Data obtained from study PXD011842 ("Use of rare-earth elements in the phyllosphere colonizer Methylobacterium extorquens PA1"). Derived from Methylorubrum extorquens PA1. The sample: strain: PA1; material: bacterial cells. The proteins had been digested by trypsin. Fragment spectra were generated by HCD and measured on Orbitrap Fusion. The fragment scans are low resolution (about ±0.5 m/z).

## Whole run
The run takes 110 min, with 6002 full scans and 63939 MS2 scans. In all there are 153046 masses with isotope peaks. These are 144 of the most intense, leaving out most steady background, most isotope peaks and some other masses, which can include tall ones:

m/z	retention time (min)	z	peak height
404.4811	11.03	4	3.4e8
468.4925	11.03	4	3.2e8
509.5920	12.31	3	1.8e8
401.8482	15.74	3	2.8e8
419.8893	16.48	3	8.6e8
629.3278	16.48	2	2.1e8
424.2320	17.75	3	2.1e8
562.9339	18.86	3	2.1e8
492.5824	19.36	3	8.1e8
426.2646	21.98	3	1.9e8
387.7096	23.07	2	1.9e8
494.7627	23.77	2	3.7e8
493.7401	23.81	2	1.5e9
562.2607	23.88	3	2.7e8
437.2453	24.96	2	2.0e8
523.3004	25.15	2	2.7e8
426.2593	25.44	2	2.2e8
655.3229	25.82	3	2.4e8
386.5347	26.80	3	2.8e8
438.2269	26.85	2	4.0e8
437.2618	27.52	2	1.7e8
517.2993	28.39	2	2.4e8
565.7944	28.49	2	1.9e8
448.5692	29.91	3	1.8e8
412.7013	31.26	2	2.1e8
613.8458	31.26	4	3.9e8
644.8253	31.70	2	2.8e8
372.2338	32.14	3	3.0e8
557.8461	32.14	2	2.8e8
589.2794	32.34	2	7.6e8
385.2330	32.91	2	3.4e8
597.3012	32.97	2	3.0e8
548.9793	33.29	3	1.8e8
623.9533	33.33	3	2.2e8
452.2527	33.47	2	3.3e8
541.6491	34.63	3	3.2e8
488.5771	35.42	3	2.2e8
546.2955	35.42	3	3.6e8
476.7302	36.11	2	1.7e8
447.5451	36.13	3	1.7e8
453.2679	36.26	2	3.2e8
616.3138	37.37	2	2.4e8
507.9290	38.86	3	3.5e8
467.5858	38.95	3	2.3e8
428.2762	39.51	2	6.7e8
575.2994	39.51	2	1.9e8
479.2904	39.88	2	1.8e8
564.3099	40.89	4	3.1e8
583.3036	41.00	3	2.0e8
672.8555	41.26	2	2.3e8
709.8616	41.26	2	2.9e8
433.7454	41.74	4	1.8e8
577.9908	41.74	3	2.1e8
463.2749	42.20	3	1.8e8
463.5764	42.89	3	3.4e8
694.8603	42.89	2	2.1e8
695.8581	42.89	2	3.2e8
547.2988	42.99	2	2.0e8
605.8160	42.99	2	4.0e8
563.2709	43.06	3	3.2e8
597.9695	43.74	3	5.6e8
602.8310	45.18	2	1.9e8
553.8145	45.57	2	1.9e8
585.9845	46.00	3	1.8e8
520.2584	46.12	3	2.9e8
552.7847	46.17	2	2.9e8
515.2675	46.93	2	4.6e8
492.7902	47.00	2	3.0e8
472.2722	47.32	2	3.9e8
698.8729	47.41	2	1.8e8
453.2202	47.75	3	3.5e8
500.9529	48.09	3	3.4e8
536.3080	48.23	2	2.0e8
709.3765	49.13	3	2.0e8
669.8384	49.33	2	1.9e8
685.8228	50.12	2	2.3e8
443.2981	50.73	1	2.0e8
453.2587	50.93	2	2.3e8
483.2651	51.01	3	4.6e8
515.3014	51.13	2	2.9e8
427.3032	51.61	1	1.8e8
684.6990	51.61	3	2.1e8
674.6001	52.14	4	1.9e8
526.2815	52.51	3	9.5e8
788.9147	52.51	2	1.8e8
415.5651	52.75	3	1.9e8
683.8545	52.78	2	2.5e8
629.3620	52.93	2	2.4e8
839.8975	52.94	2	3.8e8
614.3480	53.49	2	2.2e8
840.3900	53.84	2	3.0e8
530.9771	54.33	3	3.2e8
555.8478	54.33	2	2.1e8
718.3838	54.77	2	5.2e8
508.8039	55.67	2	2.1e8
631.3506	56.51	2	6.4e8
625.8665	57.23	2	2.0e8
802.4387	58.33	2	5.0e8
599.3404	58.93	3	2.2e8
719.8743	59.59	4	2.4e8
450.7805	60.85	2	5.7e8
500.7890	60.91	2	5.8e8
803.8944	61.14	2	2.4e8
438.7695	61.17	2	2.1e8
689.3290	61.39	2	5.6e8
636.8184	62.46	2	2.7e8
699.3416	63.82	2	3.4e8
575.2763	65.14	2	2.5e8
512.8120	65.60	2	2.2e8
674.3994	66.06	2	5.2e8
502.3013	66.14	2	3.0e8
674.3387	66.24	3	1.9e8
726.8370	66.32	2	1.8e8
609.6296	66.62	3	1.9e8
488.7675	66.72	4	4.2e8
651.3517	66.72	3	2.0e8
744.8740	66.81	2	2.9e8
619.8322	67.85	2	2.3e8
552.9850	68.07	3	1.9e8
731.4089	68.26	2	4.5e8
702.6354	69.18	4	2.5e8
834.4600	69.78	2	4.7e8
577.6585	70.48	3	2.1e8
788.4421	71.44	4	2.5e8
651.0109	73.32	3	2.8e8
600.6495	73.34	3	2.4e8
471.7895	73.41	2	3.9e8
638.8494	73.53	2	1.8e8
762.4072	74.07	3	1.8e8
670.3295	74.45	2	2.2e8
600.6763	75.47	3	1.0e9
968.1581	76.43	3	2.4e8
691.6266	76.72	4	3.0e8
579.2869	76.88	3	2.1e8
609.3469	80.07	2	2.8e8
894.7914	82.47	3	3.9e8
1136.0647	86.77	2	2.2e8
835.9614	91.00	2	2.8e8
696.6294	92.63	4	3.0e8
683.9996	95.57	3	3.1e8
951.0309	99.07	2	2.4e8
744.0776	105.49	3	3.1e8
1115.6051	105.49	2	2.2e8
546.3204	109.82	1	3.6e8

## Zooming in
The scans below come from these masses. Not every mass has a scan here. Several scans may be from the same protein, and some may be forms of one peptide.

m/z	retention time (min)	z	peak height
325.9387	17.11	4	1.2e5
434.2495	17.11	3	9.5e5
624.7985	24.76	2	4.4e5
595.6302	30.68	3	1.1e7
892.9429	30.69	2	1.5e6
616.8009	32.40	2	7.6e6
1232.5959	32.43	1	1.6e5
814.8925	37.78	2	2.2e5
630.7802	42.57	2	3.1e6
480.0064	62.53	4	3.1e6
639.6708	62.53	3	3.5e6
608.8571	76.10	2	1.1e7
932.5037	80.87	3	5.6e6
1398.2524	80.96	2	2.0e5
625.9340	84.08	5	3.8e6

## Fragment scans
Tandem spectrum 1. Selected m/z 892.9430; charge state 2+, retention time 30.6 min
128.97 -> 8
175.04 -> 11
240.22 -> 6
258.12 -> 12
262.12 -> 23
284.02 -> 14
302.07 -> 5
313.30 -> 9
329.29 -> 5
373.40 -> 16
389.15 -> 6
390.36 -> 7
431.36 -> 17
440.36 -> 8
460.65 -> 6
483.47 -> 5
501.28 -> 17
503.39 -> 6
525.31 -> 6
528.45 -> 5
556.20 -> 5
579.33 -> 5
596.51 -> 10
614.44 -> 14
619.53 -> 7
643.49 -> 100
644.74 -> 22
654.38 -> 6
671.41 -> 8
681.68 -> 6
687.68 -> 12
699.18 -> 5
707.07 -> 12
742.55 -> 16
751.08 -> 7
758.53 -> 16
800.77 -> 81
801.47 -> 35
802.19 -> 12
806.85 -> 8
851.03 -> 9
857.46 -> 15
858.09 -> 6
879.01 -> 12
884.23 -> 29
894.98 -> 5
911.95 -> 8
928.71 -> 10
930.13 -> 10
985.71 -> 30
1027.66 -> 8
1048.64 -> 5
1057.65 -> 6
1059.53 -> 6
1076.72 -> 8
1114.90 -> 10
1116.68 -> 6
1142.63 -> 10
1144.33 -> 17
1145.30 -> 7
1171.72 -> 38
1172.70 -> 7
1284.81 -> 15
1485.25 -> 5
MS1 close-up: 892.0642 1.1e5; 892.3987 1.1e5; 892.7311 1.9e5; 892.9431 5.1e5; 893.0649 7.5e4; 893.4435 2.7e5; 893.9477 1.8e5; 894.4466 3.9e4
Ion assignments:
175.04 → y1+ +R
431.36 → y3+ +QK
643.49 → y5+ +PD
758.53 → y6+ +D
985.71 → y9+ +GAV
1114.90 → y10+ +E
1171.72 → y11+ +G
1284.81 → y12+ +L
707.07 → y13++ +Q
742.55 → y14++ +A
302.07 → b3+ +ATE
373.40 → b4+ +A
501.28 → b5+ +Q
614.44 → b6+ +L
671.41 → b7+ +G
800.77 → b8+ +E
1027.66 → b11+ +GAV
1142.63 → b12+ +D
528.45 → y4-H2O+
483.47 → b5-H2O+
596.51 → b6-H2O+
654.38 → b7-NH3+
857.46 → b9+ or y7+
928.71 → y8+ or b10+
884.23 → parent-H2O++
1172.70 → y11+ isotope
Top hit: ATEAQLGEGAVDPDQKR, 0.99
Source protein: enoyl-CoA hydratase (BK022_15555, A0A1S1P2N7, Methylorubrum extorquens)

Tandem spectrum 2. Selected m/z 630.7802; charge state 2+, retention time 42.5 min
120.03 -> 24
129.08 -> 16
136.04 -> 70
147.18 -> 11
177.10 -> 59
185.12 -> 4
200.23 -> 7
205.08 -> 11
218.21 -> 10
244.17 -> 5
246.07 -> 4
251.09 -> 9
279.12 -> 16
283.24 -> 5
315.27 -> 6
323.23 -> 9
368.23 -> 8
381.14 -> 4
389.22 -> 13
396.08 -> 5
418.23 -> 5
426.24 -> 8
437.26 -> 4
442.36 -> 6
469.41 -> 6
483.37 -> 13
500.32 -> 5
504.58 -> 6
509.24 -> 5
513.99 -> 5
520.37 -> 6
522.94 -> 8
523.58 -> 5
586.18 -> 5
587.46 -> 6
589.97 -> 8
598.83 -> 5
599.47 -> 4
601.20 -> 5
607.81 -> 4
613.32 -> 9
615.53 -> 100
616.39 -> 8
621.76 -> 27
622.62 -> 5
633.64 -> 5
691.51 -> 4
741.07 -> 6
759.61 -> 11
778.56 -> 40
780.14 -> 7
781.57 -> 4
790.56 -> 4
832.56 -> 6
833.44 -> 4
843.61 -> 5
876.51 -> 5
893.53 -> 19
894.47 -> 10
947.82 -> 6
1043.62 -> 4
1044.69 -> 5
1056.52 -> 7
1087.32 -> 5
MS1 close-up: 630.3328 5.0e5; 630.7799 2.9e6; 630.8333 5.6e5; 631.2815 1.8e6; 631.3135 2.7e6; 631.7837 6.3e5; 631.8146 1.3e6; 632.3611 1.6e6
Ion assignments:
147.18 → y1+ +K
389.22 → y4+ +GGQ
615.53 → y6+ +PE
778.56 → y7+ +Y
893.53 → y8+ +D
1056.52 → y9+ +Y
205.08 → b2+ +GF
368.23 → b3+ +Y
483.37 → b4+ +D
129.08 → y1-H2O+
315.27 → y3-NH3+
500.32 → y5-H2O+
876.51 → y8-NH3+
177.10 → a2+
621.76 → parent-H2O++
120.03 → imm. F
136.04 → imm. Y
616.39 → y6+ isotope
894.47 → y8+ isotope
Top hit: GFYDYPEGGQK, 0.99
Source protein: enoyl-CoA hydratase (BK022_15555, A0A1S1P2N7, Methylorubrum extorquens)

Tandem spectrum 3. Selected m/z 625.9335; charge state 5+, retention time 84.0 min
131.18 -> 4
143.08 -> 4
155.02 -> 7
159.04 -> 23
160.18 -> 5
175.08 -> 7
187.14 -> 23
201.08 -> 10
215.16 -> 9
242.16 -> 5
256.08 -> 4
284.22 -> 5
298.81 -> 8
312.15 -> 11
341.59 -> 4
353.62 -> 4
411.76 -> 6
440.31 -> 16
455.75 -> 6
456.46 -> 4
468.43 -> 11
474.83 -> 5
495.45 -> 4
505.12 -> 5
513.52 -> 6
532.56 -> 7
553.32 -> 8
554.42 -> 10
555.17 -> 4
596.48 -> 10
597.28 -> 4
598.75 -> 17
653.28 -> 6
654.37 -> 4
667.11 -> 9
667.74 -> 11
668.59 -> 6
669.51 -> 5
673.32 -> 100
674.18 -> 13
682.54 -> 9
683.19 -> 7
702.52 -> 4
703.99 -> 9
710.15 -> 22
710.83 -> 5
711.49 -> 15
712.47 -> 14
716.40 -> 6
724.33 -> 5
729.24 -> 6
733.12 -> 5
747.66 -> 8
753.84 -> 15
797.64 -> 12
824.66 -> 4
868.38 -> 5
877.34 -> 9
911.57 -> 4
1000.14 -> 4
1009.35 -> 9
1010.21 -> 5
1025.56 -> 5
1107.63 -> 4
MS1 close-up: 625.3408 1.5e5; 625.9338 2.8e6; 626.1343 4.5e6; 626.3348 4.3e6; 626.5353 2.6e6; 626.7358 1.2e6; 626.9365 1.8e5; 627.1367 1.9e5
Ion assignments:
175.08 → y1+ +R
312.15 → y2+ +H
440.31 → y3+ +K
553.32 → y4+ +L
682.54 → y5+ +E
797.64 → y6+ +D
1025.56 → y8+ +DI
1009.35 → y17++
673.32 → y17+++
753.84 → y19+++ +IQ
215.16 → b2+ +TL
868.38 → b8+
187.14 → a2+
711.49 → y12++ or a7+
159.04 → imm. W
Top hit: TLWPGLAEIQPNRLDPEGIDIDELKHR, 0.99
Source protein: enoyl-CoA hydratase (BK022_15555, A0A1S1P2N7, Methylorubrum extorquens)

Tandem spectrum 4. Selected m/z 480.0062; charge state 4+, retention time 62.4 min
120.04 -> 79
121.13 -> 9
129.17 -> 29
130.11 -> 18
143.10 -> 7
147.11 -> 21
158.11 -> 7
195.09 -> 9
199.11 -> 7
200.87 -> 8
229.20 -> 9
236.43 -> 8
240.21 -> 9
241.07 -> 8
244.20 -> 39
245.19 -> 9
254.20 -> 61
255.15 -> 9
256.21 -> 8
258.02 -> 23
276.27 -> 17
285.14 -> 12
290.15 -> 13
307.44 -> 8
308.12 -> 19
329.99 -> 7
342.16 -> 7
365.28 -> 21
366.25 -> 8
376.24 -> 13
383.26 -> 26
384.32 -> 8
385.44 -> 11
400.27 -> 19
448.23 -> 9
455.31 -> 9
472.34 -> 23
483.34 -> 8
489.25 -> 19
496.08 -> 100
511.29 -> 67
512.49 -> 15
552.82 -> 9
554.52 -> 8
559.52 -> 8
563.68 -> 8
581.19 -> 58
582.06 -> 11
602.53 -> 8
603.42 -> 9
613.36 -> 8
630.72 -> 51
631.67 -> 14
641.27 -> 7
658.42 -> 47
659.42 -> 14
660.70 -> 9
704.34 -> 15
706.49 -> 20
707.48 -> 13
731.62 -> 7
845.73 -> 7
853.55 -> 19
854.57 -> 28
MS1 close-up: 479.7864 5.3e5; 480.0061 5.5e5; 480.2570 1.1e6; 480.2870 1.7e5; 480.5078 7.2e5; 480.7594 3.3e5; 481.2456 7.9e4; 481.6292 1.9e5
Ion assignments:
147.11 → y1+ +K
276.27 → y2+ +E
472.34 → y4+ +PV
559.52 → y5+ +S
706.49 → y6+ +F
853.55 → y7+ +F
496.08 → y8++ +H
581.19 → y10++ +GI
630.72 → y11++ +V
254.20 → b2+ +RP
383.26 → b3+ +E
511.29 → b4+ +Q
658.42 → b5+ +F
329.99 → b5++
365.28 → b3-H2O+
641.27 → b5-NH3+
129.17 → a1+ or y1-H2O+
455.31 → y4-NH3+ or b8-H2O++
120.04 → imm. F
384.32 → b3+ isotope
659.42 → b5+ isotope
Top hit: RPEQFVGIHFFSPVEK, 0.99
Source protein: enoyl-CoA hydratase (BK022_15555, A0A1S1P2N7, Methylorubrum extorquens)

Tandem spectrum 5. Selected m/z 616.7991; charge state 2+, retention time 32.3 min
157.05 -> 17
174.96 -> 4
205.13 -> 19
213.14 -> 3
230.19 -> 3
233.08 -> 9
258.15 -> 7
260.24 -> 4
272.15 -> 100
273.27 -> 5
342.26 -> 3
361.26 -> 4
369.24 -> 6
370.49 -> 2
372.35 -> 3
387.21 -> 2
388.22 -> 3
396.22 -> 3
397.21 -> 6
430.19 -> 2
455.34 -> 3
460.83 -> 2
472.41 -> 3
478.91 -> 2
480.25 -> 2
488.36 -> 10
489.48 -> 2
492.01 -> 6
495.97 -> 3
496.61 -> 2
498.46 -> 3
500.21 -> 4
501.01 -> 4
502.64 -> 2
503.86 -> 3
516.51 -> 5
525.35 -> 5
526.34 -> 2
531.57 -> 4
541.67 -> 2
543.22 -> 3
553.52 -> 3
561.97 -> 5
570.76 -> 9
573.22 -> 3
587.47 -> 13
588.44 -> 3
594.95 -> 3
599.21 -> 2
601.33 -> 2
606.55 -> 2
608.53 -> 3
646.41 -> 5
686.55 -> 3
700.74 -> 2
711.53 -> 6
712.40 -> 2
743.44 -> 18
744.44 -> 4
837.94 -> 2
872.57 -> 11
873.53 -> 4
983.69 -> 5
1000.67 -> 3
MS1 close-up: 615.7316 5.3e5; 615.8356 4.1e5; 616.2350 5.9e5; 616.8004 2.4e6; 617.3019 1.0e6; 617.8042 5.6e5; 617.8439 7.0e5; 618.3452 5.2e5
Ion assignments:
272.15 → y2+ +PR
387.21 → y3+ +D
488.36 → y4+ +T
587.47 → y5+ +V
686.55 → y6+ +V
743.44 → y7+ +G
872.57 → y8+ +E
1000.67 → y9+ +Q
233.08 → b2+ +TM
361.26 → b3+ +Q
646.41 → b6+ +EGV
157.05 → y1-H2O+
369.24 → y3-H2O+
472.41 → b4-H2O+
205.13 → a2+
489.48 → y4+ isotope
588.44 → y5+ isotope
744.44 → y7+ isotope
873.53 → y8+ isotope
Top hit: TMQEGVVTDPR, 0.99
Source protein: enoyl-CoA hydratase (BK022_15555, A0A1S1P2N7, Methylorubrum extorquens)

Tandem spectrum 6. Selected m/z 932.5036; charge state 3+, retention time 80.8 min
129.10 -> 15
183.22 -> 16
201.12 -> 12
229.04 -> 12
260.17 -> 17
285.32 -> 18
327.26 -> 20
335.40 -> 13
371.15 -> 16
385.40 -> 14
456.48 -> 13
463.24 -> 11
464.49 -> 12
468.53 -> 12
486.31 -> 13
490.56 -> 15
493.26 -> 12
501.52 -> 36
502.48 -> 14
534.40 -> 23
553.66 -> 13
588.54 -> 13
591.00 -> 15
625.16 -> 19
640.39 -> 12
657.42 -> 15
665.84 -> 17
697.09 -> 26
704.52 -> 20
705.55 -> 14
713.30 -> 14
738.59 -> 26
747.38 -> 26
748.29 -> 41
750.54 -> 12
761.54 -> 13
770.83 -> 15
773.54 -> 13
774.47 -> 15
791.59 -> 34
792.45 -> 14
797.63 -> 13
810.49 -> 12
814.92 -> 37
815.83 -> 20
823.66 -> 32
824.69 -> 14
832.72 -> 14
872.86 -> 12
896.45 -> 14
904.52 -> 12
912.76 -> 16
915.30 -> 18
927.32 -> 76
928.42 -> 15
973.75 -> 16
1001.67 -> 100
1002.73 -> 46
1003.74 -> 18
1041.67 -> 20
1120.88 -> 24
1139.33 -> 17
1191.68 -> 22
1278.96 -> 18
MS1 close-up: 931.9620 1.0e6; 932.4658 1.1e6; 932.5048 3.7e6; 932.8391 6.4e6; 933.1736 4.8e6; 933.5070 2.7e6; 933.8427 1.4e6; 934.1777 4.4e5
Ion assignments:
335.40 → y3+ +TSK
463.24 → y4+ +Q
534.40 → y5+ +A
704.52 → y7+ +GL
791.59 → y8+ +S
904.52 → y9+ +I
1001.67 → y10+ +P
501.52 → y10++
229.04 → b2+ +VE
371.15 → b4+ +AA
973.75 → b10+
1120.88 → b11+ +F
1191.68 → b12+ +A
1278.96 → b13+ +S
697.09 → b14++ +N
747.38 → b15++ +T
773.54 → y8-H2O+
774.47 → y8-NH3+
738.59 → b15-H2O++
761.54 → a8+
792.45 → y8+ isotope
1002.73 → y10+ isotope
Top hit: VEAALPAHAIFASNTSTLPISGLAQTSK, 0.99
Source protein: enoyl-CoA hydratase (BK022_15555, A0A1S1P2N7, Methylorubrum extorquens)

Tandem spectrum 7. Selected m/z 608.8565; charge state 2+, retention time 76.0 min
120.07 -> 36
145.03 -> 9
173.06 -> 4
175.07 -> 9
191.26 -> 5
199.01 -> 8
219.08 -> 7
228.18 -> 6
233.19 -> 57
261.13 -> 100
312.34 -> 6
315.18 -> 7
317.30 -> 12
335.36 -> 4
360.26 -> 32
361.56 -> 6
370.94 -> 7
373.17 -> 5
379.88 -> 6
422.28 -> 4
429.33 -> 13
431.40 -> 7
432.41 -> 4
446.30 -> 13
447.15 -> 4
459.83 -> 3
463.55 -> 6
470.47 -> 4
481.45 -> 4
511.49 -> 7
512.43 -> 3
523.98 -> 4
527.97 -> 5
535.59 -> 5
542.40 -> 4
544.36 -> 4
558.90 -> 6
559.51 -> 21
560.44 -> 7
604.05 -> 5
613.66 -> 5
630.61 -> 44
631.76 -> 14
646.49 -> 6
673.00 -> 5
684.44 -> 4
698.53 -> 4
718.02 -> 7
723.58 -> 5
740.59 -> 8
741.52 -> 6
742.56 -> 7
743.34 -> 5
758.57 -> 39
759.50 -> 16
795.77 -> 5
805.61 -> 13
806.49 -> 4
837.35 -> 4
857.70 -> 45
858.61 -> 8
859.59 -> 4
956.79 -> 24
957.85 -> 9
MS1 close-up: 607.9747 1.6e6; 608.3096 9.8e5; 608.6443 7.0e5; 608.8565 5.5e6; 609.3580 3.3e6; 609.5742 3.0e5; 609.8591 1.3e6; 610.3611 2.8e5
Ion assignments:
175.07 → y1+ +R
317.30 → y3+ +AA
446.30 → y4+ +E
559.51 → y5+ +L
630.61 → y6+ +A
758.57 → y7+ +Q
857.70 → y8+ +V
956.79 → y9+ +V
261.13 → b2+ +FL
360.26 → b3+ +V
228.18 → y2-H2O+
542.40 → y5-NH3+
740.59 → y7-H2O+
233.19 → a2+
431.40 → a4+
429.33 → y4-NH3+ or y8++
447.15 → y4+ isotope
560.44 → y5+ isotope
631.76 → y6+ isotope
759.50 → y7+ isotope
858.61 → y8+ isotope
957.85 → y9+ isotope
Top hit: FLVVQALEAAR, 0.99
Source protein: enoyl-CoA hydratase (BK022_15555, A0A1S1P2N7, Methylorubrum extorquens)

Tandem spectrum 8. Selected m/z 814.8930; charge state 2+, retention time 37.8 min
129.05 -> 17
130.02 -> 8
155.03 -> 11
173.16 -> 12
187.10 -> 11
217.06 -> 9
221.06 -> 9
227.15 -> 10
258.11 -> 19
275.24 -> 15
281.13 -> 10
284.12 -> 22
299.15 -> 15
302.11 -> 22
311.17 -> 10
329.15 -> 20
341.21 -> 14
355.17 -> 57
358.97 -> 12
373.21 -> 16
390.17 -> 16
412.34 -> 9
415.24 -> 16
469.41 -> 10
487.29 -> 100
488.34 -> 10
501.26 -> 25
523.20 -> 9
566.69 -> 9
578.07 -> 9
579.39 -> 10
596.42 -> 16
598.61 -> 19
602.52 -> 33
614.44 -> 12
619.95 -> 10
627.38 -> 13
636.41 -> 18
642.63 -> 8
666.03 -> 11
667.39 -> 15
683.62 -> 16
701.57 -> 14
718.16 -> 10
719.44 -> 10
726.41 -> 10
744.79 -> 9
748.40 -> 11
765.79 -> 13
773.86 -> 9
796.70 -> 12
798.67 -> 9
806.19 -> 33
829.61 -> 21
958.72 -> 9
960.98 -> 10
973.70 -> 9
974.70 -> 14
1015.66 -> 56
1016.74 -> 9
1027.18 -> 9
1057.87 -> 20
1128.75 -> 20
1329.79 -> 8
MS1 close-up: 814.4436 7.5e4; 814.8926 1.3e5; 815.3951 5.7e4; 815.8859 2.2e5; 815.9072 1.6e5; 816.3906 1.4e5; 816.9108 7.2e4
Relative to scan 1, this peptide measures about 156.10 Da lighter. Recurring here: that scan's b3+, b4+, b5+ and b6+. Moved by the same mass: scan 1's y3+ to 275.24 (y2+ here), y5+ to 487.29 (y4+ here), y6+ to 602.52 (y5+ here), y9+ to 829.61 (y8+ here), y10+ to 958.72 (y9+ here).
Ion assignments:
275.24 → y2+ +QK
390.17 → y3+ +D
487.29 → y4+ +P
602.52 → y5+ +D
701.57 → y6+ +V
829.61 → y8+ +GA
415.24 → y8++
958.72 → y9+ +E
1015.66 → y10+ +G
1128.75 → y11+ +L
173.16 → b2+ +AT
302.11 → b3+ +E
373.21 → b4+ +A
501.26 → b5+ +Q
614.44 → b6+ +L
258.11 → y2-NH3+
155.03 → b2-H2O+
284.12 → b3-H2O+
355.17 → b4-H2O+
596.42 → b6-H2O+
806.19 → parent-H2O++
488.34 → y4+ isotope
1016.74 → y10+ isotope
Top hit: ATEAQLGEGAVDPDQK, 0.99
Source protein: enoyl-CoA hydratase (BK022_15555, A0A1S1P2N7, Methylorubrum extorquens)

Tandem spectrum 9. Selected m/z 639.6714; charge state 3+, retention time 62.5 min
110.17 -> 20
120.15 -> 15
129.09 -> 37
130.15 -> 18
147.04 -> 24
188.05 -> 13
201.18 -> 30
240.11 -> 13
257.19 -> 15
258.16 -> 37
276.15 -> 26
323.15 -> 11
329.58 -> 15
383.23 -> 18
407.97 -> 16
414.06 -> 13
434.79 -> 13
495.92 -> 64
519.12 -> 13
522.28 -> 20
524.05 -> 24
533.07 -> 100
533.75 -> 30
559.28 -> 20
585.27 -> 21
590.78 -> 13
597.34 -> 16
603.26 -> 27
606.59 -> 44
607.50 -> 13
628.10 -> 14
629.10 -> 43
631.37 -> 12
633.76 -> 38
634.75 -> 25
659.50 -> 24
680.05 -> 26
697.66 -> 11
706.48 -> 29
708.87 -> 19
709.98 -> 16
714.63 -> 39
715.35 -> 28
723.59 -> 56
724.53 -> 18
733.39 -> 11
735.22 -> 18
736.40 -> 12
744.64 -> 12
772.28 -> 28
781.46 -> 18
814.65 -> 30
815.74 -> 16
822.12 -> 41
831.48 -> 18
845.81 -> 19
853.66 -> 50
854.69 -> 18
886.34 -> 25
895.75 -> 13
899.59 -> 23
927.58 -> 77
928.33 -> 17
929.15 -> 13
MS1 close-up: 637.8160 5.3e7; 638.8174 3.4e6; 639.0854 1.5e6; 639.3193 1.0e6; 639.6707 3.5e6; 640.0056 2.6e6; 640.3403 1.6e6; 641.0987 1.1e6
The same neutral mass as scan 4, in a different charge state and at about the same time. The peaks in common include that scan's b3+, y1+, y2+, y5+, y6+, y7+ and y8++.
Ion assignments:
147.04 → y1+ +K
276.15 → y2+ +E
559.28 → y5+ +SPV
706.48 → y6+ +F
853.66 → y7+ +F
495.92 → y8++ +H
383.23 → b3+ +RPE
814.65 → b7+
407.97 → b7++
927.58 → b8+ +I
533.07 → b9++ +H
606.59 → b10++ +F
680.05 → b11++ +F
723.59 → b12++ +S
772.28 → b13++ +P
886.34 → b15++ +VE
524.05 → b9-H2O++
714.63 → b12-H2O++
129.09 → a1+ or y1-H2O+
633.76 → parent-H2O+++
110.17 → imm. H
120.15 → imm. F
815.74 → b7+ isotope
854.69 → y7+ isotope
Top hit: RPEQFVGIHFFSPVEK, 0.98
Source protein: enoyl-CoA hydratase (BK022_15555, A0A1S1P2N7, Methylorubrum extorquens)

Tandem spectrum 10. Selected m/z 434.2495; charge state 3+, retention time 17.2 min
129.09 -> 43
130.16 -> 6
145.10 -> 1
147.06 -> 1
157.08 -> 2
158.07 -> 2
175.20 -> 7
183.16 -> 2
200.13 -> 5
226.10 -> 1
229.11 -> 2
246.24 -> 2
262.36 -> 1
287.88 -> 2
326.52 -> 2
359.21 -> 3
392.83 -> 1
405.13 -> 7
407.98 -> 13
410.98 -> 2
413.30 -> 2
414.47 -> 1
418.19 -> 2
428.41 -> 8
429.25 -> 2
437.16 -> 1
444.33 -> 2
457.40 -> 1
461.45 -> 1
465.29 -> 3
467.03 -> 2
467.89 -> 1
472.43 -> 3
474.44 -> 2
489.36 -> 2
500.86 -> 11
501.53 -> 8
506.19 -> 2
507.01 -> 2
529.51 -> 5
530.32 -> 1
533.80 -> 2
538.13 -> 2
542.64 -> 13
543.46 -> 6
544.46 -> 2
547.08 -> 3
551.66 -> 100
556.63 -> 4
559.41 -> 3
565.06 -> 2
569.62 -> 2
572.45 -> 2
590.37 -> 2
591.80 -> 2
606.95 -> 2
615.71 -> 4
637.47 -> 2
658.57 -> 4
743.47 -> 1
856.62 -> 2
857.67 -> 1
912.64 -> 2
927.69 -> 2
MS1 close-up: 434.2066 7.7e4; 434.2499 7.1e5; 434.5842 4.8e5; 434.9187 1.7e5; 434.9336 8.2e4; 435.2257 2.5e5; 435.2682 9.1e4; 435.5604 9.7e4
Ion assignments:
175.20 → y1+ +R
359.21 → y3+ +LA
472.43 → y4+ +L
658.57 → y6+ +DA
407.98 → y7++ +R
465.29 → y8++ +D
500.86 → y9++ +A
551.66 → y10++ +T
615.71 → y11++ +K
200.13 → b2+ +AK
158.07 → y1-NH3+
542.64 → y10-H2O++
183.16 → b2-NH3+
428.41 → parent-H2O+++
Top hit: AKTADRDALLAR, 0.99
Source protein: enoyl-CoA hydratase (BK022_15555, A0A1S1P2N7, Methylorubrum extorquens)

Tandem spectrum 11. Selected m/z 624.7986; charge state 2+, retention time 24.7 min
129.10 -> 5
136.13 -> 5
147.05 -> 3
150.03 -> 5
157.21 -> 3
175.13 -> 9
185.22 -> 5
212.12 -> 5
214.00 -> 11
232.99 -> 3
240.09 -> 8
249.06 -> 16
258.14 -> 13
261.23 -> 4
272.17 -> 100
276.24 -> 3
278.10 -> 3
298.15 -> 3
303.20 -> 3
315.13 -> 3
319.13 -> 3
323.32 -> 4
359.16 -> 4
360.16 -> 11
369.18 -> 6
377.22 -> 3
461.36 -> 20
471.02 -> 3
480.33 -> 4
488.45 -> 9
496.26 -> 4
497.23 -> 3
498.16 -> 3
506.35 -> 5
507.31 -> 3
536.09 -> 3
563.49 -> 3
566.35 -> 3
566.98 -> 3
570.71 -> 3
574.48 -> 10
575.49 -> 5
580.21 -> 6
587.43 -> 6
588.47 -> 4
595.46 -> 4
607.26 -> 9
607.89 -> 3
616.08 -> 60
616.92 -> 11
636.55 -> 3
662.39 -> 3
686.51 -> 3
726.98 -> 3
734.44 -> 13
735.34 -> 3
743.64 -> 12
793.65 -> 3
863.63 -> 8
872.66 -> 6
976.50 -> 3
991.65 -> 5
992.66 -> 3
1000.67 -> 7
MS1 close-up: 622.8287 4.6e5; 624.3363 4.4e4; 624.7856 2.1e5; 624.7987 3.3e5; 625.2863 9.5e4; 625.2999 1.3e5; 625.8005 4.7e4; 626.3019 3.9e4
Relative to scan 5, the neutral mass is about 16.00 Da heavier. Recurring here: scan 5's y2+, y4+, y5+, y6+, y7+, y8+ and y9+. Moved by the same mass: that scan's b2+ to 249.06, b3+ to 377.22, b6+ to 662.39.
Ion assignments:
175.13 → y1+ +R
272.17 → y2+ +P
488.45 → y4+ +TD
587.43 → y5+ +V
686.51 → y6+ +V
743.64 → y7+ +G
872.66 → y8+ +E
1000.67 → y9+ +Q
574.48 → y10++ +M(ox)
249.06 → b2+ +TM(ox)
377.22 → b3+ +Q
506.35 → b4+ +E
563.49 → b5+ +G
662.39 → b6+ +V
157.21 → y1-H2O+
359.16 → b3-H2O+
360.16 → b3-NH3+
616.08 → parent-H2O++
Top hit: TM(ox)QEGVVTDPR, 0.99
Source protein: enoyl-CoA hydratase (BK022_15555, A0A1S1P2N7, Methylorubrum extorquens)

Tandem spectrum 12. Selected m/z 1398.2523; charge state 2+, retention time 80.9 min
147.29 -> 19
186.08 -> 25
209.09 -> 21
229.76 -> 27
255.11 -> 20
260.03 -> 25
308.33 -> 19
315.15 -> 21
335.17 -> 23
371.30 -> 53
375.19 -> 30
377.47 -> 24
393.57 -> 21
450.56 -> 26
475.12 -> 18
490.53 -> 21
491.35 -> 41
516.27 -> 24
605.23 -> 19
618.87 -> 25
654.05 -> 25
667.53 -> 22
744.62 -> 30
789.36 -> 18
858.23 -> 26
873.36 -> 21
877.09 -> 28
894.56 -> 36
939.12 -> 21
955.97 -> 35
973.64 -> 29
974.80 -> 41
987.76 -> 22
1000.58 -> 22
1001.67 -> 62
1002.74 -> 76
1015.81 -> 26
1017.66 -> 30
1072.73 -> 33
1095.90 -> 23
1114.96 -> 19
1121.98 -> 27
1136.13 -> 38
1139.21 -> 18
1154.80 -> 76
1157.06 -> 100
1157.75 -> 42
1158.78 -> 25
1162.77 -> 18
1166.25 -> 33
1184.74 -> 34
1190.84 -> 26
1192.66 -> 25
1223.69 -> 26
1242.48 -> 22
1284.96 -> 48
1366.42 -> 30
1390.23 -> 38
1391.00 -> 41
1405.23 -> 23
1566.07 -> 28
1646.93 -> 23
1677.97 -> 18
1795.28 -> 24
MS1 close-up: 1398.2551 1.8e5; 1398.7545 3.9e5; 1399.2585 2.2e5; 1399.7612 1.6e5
The same neutral mass as scan 6, in a different charge state and at about the same time. The peaks in common include that scan's b4+, b10+, y3+ and y10+.
Ion assignments:
147.29 → y1+ +K
335.17 → y3+ +TS
1001.67 → y10+
1114.96 → y11+ +L
1072.73 → y21++
1157.06 → y23++ +PA
371.30 → b4+
789.36 → b8+
973.64 → b10+ +AI
516.27 → y5-H2O+
1390.23 → parent-NH3++
Top hit: VEAALPAHAIFASNTSTLPISGLAQTSK, 0.90
Source protein: enoyl-CoA hydratase (BK022_15555, A0A1S1P2N7, Methylorubrum extorquens)

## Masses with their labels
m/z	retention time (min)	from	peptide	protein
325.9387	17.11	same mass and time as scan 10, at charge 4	AKTADRDALLAR	enoyl-CoA hydratase (A0A1S1P2N7)
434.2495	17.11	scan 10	AKTADRDALLAR	enoyl-CoA hydratase (A0A1S1P2N7)
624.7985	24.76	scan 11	TM(ox)QEGVVTDPR	enoyl-CoA hydratase (A0A1S1P2N7)
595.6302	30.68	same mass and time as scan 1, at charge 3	ATEAQLGEGAVDPDQKR	enoyl-CoA hydratase (A0A1S1P2N7)
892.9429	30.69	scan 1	ATEAQLGEGAVDPDQKR	enoyl-CoA hydratase (A0A1S1P2N7)
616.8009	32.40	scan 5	TMQEGVVTDPR	enoyl-CoA hydratase (A0A1S1P2N7)
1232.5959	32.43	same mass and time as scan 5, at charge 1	TMQEGVVTDPR	enoyl-CoA hydratase (A0A1S1P2N7)
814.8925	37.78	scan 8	ATEAQLGEGAVDPDQK	enoyl-CoA hydratase (A0A1S1P2N7)
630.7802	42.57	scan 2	GFYDYPEGGQK	enoyl-CoA hydratase (A0A1S1P2N7)
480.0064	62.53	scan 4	RPEQFVGIHFFSPVEK	enoyl-CoA hydratase (A0A1S1P2N7)
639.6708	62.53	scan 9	RPEQFVGIHFFSPVEK	enoyl-CoA hydratase (A0A1S1P2N7)
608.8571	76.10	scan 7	FLVVQALEAAR	enoyl-CoA hydratase (A0A1S1P2N7)
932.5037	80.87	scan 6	VEAALPAHAIFASNTSTLPISGLAQTSK	enoyl-CoA hydratase (A0A1S1P2N7)
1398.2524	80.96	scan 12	VEAALPAHAIFASNTSTLPISGLAQTSK	enoyl-CoA hydratase (A0A1S1P2N7)
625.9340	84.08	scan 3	TLWPGLAEIQPNRLDPEGIDIDELKHR	enoyl-CoA hydratase (A0A1S1P2N7)

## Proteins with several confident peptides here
- Scans 1, 2, 3, 4, 5, 6, 7, 8, 9, 10, 11 and 12: 9 peptides of enoyl-CoA hydratase (BK022_15555, A0A1S1P2N7, Methylorubrum extorquens). These scans cover residues 384-395, 429-472, 569-585 and 604-663 of its 733 residues.